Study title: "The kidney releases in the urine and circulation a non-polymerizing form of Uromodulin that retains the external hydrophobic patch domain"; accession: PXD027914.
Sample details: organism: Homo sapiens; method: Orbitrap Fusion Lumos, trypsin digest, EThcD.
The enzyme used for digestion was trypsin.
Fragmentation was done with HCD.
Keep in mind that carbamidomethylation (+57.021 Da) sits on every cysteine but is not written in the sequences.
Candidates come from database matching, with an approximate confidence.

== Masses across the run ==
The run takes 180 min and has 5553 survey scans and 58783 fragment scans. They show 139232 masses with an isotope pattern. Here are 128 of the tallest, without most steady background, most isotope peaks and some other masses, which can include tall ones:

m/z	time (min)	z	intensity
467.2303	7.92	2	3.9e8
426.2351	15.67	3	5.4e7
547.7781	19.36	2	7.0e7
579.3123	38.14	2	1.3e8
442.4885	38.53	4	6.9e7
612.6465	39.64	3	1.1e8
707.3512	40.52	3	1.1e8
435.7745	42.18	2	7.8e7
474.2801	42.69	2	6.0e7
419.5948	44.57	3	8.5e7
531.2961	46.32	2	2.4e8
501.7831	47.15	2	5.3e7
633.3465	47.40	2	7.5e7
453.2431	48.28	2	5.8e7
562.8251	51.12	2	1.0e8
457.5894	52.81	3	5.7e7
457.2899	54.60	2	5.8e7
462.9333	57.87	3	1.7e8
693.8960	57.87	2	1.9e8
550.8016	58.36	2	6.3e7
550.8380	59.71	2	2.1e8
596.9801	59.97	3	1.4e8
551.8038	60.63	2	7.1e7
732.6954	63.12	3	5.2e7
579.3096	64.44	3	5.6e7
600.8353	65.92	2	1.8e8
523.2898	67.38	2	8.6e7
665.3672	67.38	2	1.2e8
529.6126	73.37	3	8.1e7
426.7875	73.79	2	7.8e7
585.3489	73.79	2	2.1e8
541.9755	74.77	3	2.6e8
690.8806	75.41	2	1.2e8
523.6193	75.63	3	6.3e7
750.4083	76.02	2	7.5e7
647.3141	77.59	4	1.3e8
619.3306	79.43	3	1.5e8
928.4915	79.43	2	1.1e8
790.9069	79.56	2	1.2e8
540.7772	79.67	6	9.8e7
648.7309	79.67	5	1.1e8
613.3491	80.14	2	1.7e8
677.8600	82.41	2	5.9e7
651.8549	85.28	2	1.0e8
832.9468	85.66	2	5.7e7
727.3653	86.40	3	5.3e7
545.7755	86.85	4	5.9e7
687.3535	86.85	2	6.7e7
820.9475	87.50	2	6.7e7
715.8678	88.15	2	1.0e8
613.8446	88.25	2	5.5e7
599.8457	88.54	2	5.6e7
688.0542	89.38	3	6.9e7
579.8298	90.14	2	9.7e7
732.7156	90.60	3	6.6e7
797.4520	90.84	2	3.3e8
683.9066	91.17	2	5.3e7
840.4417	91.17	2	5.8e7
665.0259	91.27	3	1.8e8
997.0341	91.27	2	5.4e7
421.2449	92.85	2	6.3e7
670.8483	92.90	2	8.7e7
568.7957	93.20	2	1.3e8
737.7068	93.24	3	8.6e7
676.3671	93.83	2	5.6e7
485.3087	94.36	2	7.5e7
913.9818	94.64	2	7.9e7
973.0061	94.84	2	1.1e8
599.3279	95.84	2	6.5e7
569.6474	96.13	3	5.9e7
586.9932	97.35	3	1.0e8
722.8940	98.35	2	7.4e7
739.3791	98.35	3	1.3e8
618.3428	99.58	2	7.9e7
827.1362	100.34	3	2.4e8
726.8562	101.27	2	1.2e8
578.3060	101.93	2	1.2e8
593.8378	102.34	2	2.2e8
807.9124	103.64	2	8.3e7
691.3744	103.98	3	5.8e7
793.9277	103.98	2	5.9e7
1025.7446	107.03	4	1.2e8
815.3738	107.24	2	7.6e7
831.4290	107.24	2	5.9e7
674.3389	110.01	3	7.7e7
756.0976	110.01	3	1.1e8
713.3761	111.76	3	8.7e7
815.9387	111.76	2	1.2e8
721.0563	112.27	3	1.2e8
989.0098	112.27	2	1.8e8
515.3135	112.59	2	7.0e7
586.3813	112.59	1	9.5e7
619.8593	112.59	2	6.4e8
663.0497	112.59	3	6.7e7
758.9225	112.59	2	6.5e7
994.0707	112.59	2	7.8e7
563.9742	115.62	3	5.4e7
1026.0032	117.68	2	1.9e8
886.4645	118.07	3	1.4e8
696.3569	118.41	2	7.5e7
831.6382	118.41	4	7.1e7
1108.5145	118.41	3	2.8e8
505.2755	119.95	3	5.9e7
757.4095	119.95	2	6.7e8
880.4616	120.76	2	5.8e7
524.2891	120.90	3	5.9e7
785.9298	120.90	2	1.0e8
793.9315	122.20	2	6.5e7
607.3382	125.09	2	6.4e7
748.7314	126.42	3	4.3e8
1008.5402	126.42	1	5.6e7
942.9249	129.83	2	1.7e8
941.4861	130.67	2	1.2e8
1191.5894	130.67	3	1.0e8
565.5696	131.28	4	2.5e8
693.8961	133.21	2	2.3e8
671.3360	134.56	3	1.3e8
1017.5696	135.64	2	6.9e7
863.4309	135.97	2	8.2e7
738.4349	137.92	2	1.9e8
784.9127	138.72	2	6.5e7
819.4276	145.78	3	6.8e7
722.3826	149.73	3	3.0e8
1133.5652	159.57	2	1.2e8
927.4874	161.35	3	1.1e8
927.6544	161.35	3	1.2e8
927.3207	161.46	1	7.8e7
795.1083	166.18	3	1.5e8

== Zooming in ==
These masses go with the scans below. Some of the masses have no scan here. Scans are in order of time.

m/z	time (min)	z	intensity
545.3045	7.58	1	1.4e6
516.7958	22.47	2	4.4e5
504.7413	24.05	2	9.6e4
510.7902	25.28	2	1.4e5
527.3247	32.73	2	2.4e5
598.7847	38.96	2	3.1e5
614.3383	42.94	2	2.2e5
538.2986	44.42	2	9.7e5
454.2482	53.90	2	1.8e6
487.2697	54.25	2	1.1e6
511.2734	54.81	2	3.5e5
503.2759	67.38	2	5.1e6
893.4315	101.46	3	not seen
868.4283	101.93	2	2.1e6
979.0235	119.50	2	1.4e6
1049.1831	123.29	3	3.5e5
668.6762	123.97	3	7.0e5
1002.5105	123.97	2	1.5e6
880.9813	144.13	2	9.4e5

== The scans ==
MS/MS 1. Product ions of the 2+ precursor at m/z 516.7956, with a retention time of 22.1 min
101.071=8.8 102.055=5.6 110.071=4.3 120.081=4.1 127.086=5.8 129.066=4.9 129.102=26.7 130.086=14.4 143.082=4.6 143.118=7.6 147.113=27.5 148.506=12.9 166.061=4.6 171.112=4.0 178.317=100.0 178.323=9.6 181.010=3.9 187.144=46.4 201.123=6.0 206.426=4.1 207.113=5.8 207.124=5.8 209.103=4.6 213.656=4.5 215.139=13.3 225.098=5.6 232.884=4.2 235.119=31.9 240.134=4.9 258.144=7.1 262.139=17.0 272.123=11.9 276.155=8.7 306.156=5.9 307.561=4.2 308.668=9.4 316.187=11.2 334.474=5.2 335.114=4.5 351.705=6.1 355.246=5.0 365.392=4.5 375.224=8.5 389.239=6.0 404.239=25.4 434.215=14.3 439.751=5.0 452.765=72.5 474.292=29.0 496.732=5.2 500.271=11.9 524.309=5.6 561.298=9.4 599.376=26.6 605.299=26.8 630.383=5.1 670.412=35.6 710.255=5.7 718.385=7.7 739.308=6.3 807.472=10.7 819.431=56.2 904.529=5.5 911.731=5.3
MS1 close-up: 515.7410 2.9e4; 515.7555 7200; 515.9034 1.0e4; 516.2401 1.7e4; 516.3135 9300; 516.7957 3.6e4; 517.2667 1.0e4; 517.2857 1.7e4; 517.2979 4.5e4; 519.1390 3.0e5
Ion assignments: y8++ = 452.77; y6 = 670.41; y1 = 147.11; y1-H2O = 129.10; y5 = 599.38; y7++ = 404.24; y1-NH3 = 130.09; b5 = 434.22; y7 = 807.47; a2 = 101.07; y2 = 276.16; y2-H2O = 258.14; y3 = 389.24; int. APH = 306.16; imm. E = 102.06; y8 = 904.53; b2 = 129.07; imm. H = 110.07
Likeliest peptide: GAPHAPLLEK
P(correct): 0.99

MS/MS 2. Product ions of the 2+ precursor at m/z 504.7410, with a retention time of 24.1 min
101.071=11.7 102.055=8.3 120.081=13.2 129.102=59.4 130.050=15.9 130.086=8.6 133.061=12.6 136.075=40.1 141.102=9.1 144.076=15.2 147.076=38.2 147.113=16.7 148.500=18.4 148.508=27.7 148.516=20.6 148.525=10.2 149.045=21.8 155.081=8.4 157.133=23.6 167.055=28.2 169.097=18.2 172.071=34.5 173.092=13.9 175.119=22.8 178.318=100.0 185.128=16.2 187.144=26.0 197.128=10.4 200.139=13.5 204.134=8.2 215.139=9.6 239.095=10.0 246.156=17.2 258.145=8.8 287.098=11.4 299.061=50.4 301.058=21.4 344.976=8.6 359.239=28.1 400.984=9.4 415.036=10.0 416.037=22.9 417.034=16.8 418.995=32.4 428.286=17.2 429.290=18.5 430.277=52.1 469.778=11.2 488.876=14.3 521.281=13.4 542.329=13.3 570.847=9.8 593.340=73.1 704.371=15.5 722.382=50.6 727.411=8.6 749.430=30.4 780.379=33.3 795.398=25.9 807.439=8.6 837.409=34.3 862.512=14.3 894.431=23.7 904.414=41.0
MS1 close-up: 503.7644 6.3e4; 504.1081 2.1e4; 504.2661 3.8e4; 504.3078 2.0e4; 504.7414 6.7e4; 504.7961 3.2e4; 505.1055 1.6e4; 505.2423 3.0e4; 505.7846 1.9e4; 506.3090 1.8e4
Ion assignments: y5 = 593.34; y4 = 430.28; y6 = 722.38; imm. Y = 136.08; b2 = 172.07; y7 = 837.41; y3 = 359.24; y8 = 894.43; y1 = 175.12; y2 = 246.16; y6-H2O = 704.37; a2 = 144.08; b3 = 287.10; imm. E = 102.06
Likeliest peptide: NGDEYALAR
P(correct): 0.99

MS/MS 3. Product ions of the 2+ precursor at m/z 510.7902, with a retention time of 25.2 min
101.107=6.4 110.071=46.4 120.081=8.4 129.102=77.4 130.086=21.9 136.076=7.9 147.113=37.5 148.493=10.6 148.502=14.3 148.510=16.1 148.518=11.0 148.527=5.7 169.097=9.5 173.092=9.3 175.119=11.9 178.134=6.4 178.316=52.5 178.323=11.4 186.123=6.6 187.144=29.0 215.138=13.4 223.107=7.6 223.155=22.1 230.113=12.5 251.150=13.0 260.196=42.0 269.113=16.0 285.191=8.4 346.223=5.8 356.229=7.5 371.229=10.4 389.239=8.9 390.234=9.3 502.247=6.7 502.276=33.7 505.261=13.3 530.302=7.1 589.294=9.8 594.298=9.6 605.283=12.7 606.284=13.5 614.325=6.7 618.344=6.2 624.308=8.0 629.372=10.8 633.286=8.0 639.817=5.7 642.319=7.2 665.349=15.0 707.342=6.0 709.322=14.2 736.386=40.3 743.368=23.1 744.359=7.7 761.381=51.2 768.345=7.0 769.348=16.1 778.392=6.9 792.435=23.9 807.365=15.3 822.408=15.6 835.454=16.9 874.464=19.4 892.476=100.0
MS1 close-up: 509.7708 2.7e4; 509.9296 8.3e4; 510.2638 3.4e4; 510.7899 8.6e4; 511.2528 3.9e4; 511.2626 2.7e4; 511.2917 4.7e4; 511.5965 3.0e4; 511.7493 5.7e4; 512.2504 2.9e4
Ion assignments: y8 = 892.48; y1-H2O = 129.10; b7 = 761.38; y2 = 260.20; y6 = 736.39; y1 = 147.11; prec-NH3++ = 502.28; b7-H2O = 743.37; y1-NH3 = 130.09; b8 = 874.46; y7 = 835.45; y5 = 665.35; y3-H2O = 371.23; b2-NH3 = 169.10; y3 = 389.24; imm. F = 120.08; b3 = 285.19; b7-NH3 = 744.36; b4 = 356.23; b6-H2O = 614.33; b2 = 186.12; a1 = 101.11
Likeliest peptide: KGVAFEEIK
P(correct): 0.99
Likely also present: ELRDGATGNIDAATK [z=3] - y4 = 390.23; y5 = 505.26; y6 = 618.34; b6 = 642.32

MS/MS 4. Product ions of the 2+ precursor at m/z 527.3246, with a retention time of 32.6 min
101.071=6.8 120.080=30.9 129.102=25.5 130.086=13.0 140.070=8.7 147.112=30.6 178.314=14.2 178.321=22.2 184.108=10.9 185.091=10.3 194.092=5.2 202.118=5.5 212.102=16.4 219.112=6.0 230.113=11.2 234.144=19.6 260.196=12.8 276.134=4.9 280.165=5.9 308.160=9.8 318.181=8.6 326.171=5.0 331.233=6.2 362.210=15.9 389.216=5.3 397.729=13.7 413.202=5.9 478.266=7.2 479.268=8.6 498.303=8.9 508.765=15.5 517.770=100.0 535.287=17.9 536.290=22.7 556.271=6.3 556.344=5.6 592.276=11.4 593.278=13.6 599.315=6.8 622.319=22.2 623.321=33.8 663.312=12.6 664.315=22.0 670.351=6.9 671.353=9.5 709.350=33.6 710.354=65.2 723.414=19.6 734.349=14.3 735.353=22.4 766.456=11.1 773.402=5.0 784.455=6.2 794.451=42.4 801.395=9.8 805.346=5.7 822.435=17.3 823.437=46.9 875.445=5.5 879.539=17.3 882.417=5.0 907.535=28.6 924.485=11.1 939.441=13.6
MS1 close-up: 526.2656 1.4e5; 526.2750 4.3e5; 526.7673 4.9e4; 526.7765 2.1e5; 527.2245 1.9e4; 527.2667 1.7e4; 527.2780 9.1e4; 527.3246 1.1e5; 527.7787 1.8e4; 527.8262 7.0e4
Ion assignments: b7 = 794.45; y1 = 147.11; b8 = 907.54; y1-H2O = 129.10; b6 = 723.41; a8 = 879.54; b6++ = 362.21; b7++ = 397.73; y1-NH3 = 130.09; y2 = 260.20; a7 = 766.46; b4 = 498.30; imm. Q = 101.07; y3 = 331.23; y7 = 784.46; y5 = 556.34; b7-NH3++ = 389.22; int. DLP = 326.17
Likeliest peptide: LRDLPQALK
P(correct): 0.99
Likely also present: QTLSSGPFSK [z=2] - b2 = 230.11; y2 = 234.14; y4 = 478.27; y5 = 535.29; y6 = 622.32; y7 = 709.35; y8 = 822.44

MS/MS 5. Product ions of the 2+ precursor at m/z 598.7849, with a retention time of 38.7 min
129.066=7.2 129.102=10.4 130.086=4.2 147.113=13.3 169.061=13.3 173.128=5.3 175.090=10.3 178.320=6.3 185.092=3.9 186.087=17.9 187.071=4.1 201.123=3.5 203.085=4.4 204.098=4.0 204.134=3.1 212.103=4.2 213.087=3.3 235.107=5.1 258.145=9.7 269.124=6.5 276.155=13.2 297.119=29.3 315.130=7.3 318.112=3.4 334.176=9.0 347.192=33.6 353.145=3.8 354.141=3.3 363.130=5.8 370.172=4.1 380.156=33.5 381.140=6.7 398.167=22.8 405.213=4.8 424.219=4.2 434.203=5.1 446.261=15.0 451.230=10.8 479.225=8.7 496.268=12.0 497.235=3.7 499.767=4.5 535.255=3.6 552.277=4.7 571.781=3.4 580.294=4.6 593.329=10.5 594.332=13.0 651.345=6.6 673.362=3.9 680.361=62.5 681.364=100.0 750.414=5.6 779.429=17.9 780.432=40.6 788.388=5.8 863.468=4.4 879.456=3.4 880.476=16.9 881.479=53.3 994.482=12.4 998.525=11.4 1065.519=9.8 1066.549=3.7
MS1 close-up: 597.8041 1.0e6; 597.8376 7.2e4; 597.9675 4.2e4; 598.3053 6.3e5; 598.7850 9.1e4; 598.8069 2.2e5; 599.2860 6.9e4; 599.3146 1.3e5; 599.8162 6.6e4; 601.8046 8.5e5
Ion assignments: y9 = 994.48; a2 = 175.09; y10 = 1065.52; y6 = 651.35; y7 = 750.41; y5 = 552.28; b2 = 203.09; y4 = 424.22; y5-NH3 = 535.26; b3 = 318.11; y8 = 879.46; y2 = 204.13
Likeliest peptide: MADEVVQGYKG
P(correct): 0.90
Likely also present: EGQTVSFVAEK [z=2] - y1 = 147.11; b2 = 187.07; y2 = 276.16; b3 = 315.13; y3 = 347.19; y4 = 446.26; y5 = 593.33; y6 = 680.36; y7 = 779.43; y8 = 880.48

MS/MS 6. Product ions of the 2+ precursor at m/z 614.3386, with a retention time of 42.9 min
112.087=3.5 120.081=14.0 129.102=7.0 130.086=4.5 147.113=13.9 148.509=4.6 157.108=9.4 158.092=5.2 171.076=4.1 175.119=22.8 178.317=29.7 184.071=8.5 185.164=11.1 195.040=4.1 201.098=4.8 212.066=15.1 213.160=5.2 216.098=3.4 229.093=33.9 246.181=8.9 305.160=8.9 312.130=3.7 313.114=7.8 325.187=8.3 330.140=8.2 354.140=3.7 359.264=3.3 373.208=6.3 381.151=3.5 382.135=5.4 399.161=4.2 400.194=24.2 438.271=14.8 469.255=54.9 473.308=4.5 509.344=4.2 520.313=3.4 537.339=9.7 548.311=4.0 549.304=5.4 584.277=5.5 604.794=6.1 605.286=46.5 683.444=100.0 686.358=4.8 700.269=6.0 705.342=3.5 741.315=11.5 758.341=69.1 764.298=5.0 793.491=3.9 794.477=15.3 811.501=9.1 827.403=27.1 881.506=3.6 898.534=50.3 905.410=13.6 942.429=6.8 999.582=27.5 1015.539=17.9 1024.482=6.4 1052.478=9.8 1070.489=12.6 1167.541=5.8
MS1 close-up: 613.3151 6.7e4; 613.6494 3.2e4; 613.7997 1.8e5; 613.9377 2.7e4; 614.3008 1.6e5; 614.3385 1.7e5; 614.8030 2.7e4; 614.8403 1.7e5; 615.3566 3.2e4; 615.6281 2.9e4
Ion assignments: y6 = 683.44; y8 = 898.53; b2 = 229.09; y9 = 999.58; y7-NH3 = 794.48; b2-NH3 = 212.07; int. PLNL = 438.27; y1 = 147.11; int. PLNLV = 537.34; y7 = 811.50; y2 = 246.18; int. PLN = 325.19; b3 = 330.14; b3-NH3 = 313.11; y1-H2O = 129.10; a2 = 201.10; y4 = 473.31; y1-NH3 = 130.09; b4-H2O = 399.16; y10-H2O++ = 548.31; b3-H2O = 312.13; y8-NH3 = 881.51; y3 = 359.26
Likeliest peptide: NNTSQPLNLVK
P(correct): 0.99

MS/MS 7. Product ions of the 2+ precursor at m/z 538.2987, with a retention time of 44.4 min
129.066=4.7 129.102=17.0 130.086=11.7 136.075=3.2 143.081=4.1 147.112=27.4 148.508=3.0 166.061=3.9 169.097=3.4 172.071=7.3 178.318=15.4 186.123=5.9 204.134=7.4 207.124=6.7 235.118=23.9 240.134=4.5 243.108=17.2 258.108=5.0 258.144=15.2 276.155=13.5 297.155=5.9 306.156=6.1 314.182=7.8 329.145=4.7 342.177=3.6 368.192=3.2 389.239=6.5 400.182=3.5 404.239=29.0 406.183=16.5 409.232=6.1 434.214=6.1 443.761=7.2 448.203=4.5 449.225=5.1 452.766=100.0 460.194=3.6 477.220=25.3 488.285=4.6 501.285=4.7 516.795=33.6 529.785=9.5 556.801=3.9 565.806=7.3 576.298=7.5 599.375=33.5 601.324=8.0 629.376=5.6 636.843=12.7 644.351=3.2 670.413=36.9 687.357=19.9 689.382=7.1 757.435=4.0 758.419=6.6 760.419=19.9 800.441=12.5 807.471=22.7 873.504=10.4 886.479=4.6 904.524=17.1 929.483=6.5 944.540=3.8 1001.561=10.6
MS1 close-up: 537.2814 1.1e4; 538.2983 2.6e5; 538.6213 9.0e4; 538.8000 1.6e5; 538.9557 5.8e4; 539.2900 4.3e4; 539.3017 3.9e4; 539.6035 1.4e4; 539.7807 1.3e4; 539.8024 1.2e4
Relative to scan 1, this peptide measures about 43.01 Da heavier. Recurring here: scan 1's y2, y3, y5, y6, y7, y7++, y8 and y8++. Shifted by that mass: scan 1's b2 to 172.07, b5 to 477.22.
Ion assignments: y8++ = 452.77; y6 = 670.41; y5 = 599.38; y7++ = 404.24; y1 = 147.11; b5 = 477.22; int. PH = 235.12; y7 = 807.47; b7 = 687.36; y8 = 904.52; y1-H2O = 129.10; b4 = 406.18; y2-H2O = 258.14; y2 = 276.16; b8 = 800.44; y1-NH3 = 130.09; prec-NH3++ = 529.79; b2 = 172.07; y8-H2O++ = 443.76; int. PH-CO = 207.12; b9 = 929.48; y3 = 389.24; int. APH = 306.16; int. PHAPLL = 629.38; a5 = 449.23; y9++ = 488.29; int. AP = 169.10
Likeliest peptide: (carb)-GAPHAPLLEK
P(correct): 0.85

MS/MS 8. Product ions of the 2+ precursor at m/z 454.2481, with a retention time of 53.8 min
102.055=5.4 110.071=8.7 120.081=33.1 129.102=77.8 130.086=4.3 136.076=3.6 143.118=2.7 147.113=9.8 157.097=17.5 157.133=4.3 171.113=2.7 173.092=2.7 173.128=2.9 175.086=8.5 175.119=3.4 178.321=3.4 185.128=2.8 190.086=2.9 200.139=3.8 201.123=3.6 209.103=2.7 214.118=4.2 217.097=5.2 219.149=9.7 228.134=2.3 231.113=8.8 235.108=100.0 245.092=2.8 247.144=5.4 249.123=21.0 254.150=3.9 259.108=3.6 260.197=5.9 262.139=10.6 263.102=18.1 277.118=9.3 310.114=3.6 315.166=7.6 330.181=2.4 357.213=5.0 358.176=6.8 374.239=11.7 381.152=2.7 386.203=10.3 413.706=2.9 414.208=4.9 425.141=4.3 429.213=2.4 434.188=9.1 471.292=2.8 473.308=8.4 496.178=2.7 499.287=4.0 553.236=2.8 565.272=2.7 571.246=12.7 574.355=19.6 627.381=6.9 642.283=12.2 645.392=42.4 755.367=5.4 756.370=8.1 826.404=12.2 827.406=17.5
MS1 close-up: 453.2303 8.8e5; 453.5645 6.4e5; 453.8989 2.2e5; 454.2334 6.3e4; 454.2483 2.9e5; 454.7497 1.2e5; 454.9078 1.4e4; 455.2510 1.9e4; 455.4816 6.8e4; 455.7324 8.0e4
Ion assignments: a2 = 235.11; y1-H2O = 129.10; y6 = 645.39; imm. F = 120.08; y5 = 574.36; b2 = 263.10; y3 = 374.24; int. ATVN = 386.20; y1 = 147.11; y4 = 473.31; int. TVN = 315.17; y6-H2O = 627.38; y2 = 260.20; y3-NH3 = 357.21; y1-NH3 = 130.09; int. VN = 214.12; int. NI-CO = 200.14; int. TV = 201.12; int. TV-CO = 173.13; b2-H2O = 245.09; int. AT = 173.09; int. NI = 228.13
Likeliest peptide: DFATVNIK
P(correct): 0.95
Likely also present: GVEFVALAHGDDK [z=3] - b2 = 157.10; y2 = 262.14; y4 = 434.19; y5 = 571.25; y6 = 642.28; y7 = 755.37; y8 = 826.40

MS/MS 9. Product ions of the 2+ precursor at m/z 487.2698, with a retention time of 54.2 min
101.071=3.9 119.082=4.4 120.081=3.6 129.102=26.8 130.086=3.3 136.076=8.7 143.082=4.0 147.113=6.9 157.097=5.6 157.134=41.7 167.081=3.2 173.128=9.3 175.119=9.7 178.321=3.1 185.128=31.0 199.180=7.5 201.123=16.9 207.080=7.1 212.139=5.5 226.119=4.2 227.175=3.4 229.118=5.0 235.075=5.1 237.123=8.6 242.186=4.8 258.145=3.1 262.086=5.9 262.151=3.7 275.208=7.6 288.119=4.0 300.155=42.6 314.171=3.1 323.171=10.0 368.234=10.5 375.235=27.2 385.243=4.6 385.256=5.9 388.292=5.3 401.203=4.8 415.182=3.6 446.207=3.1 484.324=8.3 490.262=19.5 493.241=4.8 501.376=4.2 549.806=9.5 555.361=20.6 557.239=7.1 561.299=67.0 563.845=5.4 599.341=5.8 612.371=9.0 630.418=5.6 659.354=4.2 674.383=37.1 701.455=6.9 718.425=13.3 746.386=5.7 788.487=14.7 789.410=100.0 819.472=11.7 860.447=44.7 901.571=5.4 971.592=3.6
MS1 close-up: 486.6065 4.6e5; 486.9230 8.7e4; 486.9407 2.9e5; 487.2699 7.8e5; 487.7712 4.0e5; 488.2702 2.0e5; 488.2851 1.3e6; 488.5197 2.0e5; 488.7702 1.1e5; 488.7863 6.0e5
Ion assignments: y7 = 789.41; y5 = 561.30; y8 = 860.45; b3 = 300.16; a2 = 157.13; y6 = 674.38; b2 = 185.13; y3 = 375.24; y4 = 490.26; int. IS = 201.12; y1 = 175.12; int. IS-CO = 173.13; y4-NH3++ = 237.12; int. DI = 229.12; y2 = 262.15; int. DIAD = 415.18
Likeliest peptide: LADIADISR
P(correct): 0.99

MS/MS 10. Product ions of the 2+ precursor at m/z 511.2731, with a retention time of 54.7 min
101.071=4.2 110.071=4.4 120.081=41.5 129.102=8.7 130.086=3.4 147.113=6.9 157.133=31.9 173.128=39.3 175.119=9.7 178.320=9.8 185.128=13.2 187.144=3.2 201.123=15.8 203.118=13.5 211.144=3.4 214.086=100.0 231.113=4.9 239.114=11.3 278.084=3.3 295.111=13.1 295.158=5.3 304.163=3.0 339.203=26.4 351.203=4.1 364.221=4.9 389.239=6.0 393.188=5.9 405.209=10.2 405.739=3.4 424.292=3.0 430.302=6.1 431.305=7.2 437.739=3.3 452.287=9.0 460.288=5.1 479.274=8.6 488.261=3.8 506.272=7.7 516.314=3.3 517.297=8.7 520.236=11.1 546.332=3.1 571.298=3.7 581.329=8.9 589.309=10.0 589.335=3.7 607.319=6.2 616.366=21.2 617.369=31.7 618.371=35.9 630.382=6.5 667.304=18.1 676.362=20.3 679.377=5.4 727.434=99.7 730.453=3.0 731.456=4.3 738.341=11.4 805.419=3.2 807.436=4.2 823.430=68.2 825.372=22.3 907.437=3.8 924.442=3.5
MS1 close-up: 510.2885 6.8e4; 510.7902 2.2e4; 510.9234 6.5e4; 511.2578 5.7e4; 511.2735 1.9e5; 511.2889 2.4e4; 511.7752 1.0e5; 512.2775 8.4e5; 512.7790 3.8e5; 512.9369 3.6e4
Ion assignments: y6 = 727.43; imm. F = 120.08; int. PLQ = 339.20; b2 = 295.11; int. PLQI = 452.29; int. PLQIE = 581.33; y4 = 517.30; y1-H2O = 129.10; prec-CH4SO++ = 479.27; y1 = 147.11; y5 = 630.38; y3 = 389.24; b2-CH4SO = 231.11; y6++ = 364.22; imm. Q = 101.07; y1-NH3 = 130.09; y7-CH4SO++ = 405.74; y7++ = 437.74
Likeliest peptide: FM(ox)PLQIEK
P(correct): 0.99
Likely also present: HTPGITVSAFDTER [z=3] - y1 = 175.12; b2 = 239.11; y2 = 304.16; b4 = 393.19; y3 = 405.21; b5 = 506.27; y4 = 520.24; b6 = 607.32; y5 = 667.30; y6 = 738.34; y7 = 825.37; y8 = 924.44

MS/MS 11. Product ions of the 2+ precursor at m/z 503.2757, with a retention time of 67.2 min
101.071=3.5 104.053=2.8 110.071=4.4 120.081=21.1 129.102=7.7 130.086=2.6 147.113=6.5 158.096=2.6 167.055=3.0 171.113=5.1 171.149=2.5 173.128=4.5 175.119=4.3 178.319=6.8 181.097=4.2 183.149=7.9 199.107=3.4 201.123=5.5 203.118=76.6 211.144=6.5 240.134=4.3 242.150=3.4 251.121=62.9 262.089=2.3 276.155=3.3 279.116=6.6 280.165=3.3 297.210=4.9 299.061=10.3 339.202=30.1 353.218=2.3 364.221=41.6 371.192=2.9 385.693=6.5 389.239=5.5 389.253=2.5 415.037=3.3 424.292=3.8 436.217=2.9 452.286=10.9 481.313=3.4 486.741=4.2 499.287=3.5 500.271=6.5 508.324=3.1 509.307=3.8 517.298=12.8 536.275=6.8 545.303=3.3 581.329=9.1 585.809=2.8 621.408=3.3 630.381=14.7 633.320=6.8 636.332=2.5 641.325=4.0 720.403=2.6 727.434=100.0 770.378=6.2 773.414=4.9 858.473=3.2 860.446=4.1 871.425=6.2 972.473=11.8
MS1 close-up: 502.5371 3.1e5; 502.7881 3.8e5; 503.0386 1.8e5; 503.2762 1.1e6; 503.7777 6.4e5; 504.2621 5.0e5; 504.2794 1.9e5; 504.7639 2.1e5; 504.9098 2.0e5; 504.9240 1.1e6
Against scan 10, the neutral mass is about 15.99 Da lighter. Recurring here: that scan's y1, y3, y4, y5, y6 and y6++. Shifted by that mass: scan 10's b2 to 279.12.
Ion assignments: y6 = 727.43; a2 = 251.12; y6++ = 364.22; int. PLQ = 339.20; imm. F = 120.08; y5 = 630.38; y4 = 517.30; int. PLQI = 452.29; int. PLQIE = 581.33; int. PL-CO = 183.15; y1-H2O = 129.10; b2 = 279.12; y1 = 147.11; y4-NH3 = 500.27; int. PL = 211.14; y3 = 389.24; imm. Q = 101.07; y4-H2O = 499.29; int. LQ = 242.15; y2 = 276.16; y7 = 858.47; int. QIE = 371.19; imm. M = 104.05; y1-NH3 = 130.09
Likeliest peptide: FMPLQIEK
P(correct): 0.99
Likely also present: QKVGLLPTVVTTHEDITR [z=4] - y1 = 175.12; y3 = 389.25; y5 = 633.32; y6 = 770.38; y7 = 871.43; y8 = 972.47

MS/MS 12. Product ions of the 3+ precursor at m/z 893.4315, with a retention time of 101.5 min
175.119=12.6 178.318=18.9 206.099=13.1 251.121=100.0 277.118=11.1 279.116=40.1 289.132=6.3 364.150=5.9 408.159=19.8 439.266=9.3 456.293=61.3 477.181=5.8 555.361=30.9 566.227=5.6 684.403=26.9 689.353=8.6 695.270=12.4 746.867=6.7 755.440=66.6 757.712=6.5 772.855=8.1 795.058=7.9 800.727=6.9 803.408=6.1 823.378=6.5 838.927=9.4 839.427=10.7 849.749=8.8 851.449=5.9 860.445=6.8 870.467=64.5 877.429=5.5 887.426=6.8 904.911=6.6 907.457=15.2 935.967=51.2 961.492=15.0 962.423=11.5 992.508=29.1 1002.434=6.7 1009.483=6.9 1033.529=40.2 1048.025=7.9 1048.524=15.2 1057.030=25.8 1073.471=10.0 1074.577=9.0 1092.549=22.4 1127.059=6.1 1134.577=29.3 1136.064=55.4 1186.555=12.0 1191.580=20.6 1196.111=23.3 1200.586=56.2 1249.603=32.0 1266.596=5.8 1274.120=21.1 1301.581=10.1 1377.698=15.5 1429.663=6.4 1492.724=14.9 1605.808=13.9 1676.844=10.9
Ion assignments: a2 = 251.12; y7 = 755.44; y8 = 870.47; y4 = 456.29; y22++ = 1200.59; y21++ = 1136.06; y17++ = 935.97; y9 = 1033.53; b2 = 279.12; y11 = 1249.60; y5 = 555.36; y10 = 1134.58; y18++ = 992.51; y6 = 684.40; y19++ = 1057.03; y20++ = 1092.55; y23++ = 1274.12; y22-H2O++ = 1191.58; b3 = 408.16; y12 = 1377.70; y19-NH3++ = 1048.52; y16++ = 907.46; y13 = 1492.72; y14 = 1605.81; y1 = 175.12; b6 = 695.27; b11 = 1186.56; b17++ = 962.42; int. FE = 277.12; y15 = 1676.84; y15++ isotope = 839.43; b12 = 1301.58; b10 = 1073.47; y15++ = 838.93; y4-NH3 = 439.27; y23+++ = 849.75; y12++ = 689.35; b14++ = 772.86; y19-H2O++ = 1048.03; y22+++ = 800.73; prec-H2O+++ = 887.43; y13++ = 746.87; b9 = 1002.43; b16++ = 904.91; y21+++ = 757.71; b15++ = 823.38; y21-H2O++ = 1127.06; y14++ = 803.41; int. FES = 364.15; b4-H2O = 477.18; b5 = 566.23
Likeliest peptide: MFESAEIGHAIDKDTYDAEVPALR
P(correct): 0.99

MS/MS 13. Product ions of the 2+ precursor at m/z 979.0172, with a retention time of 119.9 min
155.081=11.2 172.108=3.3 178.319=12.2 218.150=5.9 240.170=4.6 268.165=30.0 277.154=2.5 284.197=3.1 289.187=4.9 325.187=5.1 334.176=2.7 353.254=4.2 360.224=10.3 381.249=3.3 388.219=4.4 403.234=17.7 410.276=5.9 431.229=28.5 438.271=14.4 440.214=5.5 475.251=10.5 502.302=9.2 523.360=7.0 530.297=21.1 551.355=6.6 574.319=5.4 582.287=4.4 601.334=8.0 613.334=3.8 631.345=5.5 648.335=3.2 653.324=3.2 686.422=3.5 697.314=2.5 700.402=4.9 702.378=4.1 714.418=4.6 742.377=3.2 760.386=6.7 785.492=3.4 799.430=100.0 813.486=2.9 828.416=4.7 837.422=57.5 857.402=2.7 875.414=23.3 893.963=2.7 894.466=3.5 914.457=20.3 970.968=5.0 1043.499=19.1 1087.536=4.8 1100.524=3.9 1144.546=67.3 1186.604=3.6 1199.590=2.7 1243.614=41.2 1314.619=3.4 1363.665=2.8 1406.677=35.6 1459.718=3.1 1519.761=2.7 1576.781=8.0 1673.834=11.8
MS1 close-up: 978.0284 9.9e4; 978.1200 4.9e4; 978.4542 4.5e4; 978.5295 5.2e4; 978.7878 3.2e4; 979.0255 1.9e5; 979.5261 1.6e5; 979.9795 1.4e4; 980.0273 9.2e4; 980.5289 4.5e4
Ion assignments: y9 = 799.43; y12 = 1144.55; y17++ = 837.42; y13 = 1243.61; y14 = 1406.68; int. GIP = 268.17; int. PGLY = 431.23; int. PGLYV = 530.30; y10 = 914.46; y11 = 1043.50; b5 = 438.27; y17 = 1673.83; int. PG = 155.08; y5 = 475.25; y4 = 360.22; y16 = 1576.78; a6 = 523.36; y15++ = 760.39; b6 = 551.36; y2 = 218.15; a5 = 410.28; int. PGAVD = 440.21; int. PGLYVT = 631.35; y6 = 574.32; int. GIPG = 325.19; y3 = 289.19; y17-H2O++ = 828.42; b7 = 714.42; a4 = 353.25; y8 = 702.38; y18++ isotope = 894.47; a7 = 686.42; a8 = 785.49; b4 = 381.25; b3 = 284.20; b8 = 813.49; y15 = 1519.76; y18++ = 893.96; int. GLY = 334.18; int. LY = 277.15
Likeliest peptide: IGIPGLYVTEDPGAVDAAAK
P(correct): 0.99

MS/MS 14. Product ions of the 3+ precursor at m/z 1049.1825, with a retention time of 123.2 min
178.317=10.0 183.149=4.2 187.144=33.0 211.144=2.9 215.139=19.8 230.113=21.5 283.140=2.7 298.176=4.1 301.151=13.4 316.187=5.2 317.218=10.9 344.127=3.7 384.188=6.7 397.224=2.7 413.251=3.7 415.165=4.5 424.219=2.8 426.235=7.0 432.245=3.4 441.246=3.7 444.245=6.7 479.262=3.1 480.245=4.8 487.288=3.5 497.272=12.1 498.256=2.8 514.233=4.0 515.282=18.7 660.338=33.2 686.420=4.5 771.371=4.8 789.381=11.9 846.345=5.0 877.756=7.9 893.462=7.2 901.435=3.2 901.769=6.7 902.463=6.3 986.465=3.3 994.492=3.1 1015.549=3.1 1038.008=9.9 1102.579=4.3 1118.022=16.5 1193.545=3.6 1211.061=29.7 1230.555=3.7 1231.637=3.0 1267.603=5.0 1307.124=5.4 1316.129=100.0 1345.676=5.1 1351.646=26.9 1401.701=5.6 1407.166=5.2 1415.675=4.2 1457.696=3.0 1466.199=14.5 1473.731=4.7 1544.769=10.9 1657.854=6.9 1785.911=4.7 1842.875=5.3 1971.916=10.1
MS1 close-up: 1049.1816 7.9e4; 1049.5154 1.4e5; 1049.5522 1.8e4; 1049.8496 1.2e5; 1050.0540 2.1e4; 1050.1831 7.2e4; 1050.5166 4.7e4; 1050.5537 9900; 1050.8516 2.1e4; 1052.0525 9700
Ion assignments: y23++ = 1316.13; y6 = 660.34; a2 = 187.14; y21++ = 1211.06; y24++ = 1351.65; int. TQ = 230.11; b2 = 215.14; b5 = 515.28; y20++ = 1118.02; y26++ = 1466.20; int. TQA = 301.15; b5-H2O = 497.27; y7 = 789.38; y3 = 317.22; y19++ = 1038.01; y16++ = 893.46; b4-H2O = 426.24; b4 = 444.25; y8 = 902.46; y13 = 1401.70; y23-H2O++ = 1307.12; b3 = 316.19; y25-NH3++ = 1407.17; y22++ = 1267.60; y7-H2O = 771.37; y16 = 1785.91; int. PMDA = 415.17; y10 = 1102.58; y25++ = 1415.68; int. PI-CO = 183.15; b3-H2O = 298.18; int. PMDAV = 514.23; int. PMD = 344.13; a5 = 487.29; y4 = 432.25; b16++ = 901.44; y18++ = 994.49; y9 = 1015.55; y26-NH3++ = 1457.70; int. PI = 211.14; b5-NH3 = 498.26; int. PIW = 397.22; int. TQA-H2O = 283.14
Likeliest peptide: TITQAPIWCSSDLRDGNQSLIEPMDAVK
P(correct): 0.99

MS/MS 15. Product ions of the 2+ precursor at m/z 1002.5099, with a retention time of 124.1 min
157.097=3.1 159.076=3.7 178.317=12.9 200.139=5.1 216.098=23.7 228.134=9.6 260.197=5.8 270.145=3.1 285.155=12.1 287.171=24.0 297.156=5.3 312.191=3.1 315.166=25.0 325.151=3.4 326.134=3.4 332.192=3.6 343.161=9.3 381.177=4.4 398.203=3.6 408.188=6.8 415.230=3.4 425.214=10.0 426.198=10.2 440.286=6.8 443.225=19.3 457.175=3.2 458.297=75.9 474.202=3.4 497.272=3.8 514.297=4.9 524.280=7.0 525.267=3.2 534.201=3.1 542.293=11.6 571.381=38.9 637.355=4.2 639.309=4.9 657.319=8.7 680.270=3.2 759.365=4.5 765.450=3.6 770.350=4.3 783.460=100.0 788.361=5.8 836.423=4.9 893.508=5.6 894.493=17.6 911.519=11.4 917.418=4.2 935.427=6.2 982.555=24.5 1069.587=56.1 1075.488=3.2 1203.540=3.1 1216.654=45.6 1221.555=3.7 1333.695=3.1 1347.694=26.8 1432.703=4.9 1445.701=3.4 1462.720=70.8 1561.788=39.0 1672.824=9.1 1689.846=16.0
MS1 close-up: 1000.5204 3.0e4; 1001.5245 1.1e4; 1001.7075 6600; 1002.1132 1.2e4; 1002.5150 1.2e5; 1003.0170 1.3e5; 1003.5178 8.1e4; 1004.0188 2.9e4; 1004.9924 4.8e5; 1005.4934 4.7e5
Ion assignments: y7 = 783.46; y4 = 458.30; y13 = 1462.72; y10 = 1069.59; y11 = 1216.65; y14 = 1561.79; y5 = 571.38; y12 = 1347.69; b4 = 315.17; y9 = 982.56; a4 = 287.17; b3 = 216.10; b5 = 443.23; y8-NH3 = 894.49; y15 = 1689.85; int. GVQ = 285.16; b6 = 542.29; y8 = 911.52; b5-NH3 = 426.20; b5-H2O = 425.21; int. VQ = 228.13; int. QVD = 343.16; y15-NH3 = 1672.82; b7 = 657.32; b6-H2O = 524.28; y4-H2O = 440.29; b9 = 935.43; b8 = 788.36; y2 = 260.20; y8-H2O = 893.51; b4-H2O = 297.16; int. VQ-CO = 200.14; b7-H2O = 639.31; y15-H2O++ = 836.42; a6 = 514.30; b8-H2O = 770.35; int. PDLPTL = 637.36; b9-H2O = 917.42; b12 = 1221.56; b2 = 159.08; y7-H2O = 765.45; int. QVDM = 474.20; a5 = 415.23; y13-NH3 = 1445.70; b6-NH3 = 525.27; b11-H2O = 1075.49; int. LPT = 312.19; b12-H2O = 1203.54; int. GV = 157.10
Likeliest peptide: SAGVQVDMFSAQPDLPTLK
P(correct): 0.99

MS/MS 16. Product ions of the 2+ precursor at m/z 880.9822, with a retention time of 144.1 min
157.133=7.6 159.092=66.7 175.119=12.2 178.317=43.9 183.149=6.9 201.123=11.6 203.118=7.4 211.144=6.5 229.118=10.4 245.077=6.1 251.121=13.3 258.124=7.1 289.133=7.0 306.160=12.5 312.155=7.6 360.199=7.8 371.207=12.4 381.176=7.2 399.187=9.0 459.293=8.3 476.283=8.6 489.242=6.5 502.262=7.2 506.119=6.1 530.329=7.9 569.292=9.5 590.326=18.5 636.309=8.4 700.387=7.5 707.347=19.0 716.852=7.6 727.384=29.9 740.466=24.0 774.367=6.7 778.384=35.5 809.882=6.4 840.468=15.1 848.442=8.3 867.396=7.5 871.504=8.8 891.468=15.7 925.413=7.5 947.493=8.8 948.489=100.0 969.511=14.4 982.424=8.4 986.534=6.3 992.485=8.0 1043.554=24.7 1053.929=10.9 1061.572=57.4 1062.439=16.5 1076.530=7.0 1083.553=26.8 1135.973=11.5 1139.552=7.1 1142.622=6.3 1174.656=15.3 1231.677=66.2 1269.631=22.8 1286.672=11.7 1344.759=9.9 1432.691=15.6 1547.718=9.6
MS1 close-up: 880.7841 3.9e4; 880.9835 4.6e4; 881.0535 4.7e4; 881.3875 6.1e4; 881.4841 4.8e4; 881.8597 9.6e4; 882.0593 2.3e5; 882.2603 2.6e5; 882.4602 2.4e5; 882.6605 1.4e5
Ion assignments: y9 = 948.49; y12 = 1231.68; y10 = 1061.57; y7 = 778.38; y10-H2O = 1043.55; y6 = 707.35; y8 = 891.47; y11 = 1174.66; y1 = 175.12; a2 = 201.12; b2 = 229.12; y13 = 1344.76; b6-H2O = 569.29; b4-H2O = 399.19; y5 = 636.31; y3 = 360.20; b3-H2O = 312.16; b7 = 700.39; y4 = 489.24
Likeliest peptide: EVTSLGLLGIAAFEGQR
P(correct): 0.99
Likely also present: LAWFCDDDADYWNELHNSLTR [z=3] - b3 = 371.21; y4 = 476.28; y5 = 590.33; y6 = 727.38; y7 = 840.47; y8 = 969.51; y9 = 1083.55; y10 = 1269.63; y11 = 1432.69; y12 = 1547.72

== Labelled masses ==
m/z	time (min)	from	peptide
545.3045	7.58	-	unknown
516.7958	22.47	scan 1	GAPHAPLLEK
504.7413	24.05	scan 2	NGDEYALAR
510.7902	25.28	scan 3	KGVAFEEIK
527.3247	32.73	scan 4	LRDLPQALK
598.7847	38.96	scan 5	MADEVVQGYKG
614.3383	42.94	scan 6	NNTSQPLNLVK
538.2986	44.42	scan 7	(carb)-GAPHAPLLEK
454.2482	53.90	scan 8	DFATVNIK
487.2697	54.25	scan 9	LADIADISR
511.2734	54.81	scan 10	FM(ox)PLQIEK
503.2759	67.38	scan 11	FMPLQIEK
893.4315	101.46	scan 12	MFESAEIGHAIDKDTYDAEVPALR
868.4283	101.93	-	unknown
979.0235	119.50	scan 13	IGIPGLYVTEDPGAVDAAAK
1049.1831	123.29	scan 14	TITQAPIWCSSDLRDGNQSLIEPMDAVK
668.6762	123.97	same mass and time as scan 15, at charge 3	SAGVQVDMFSAQPDLPTLK
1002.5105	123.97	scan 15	SAGVQVDMFSAQPDLPTLK
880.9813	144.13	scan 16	EVTSLGLLGIAAFEGQR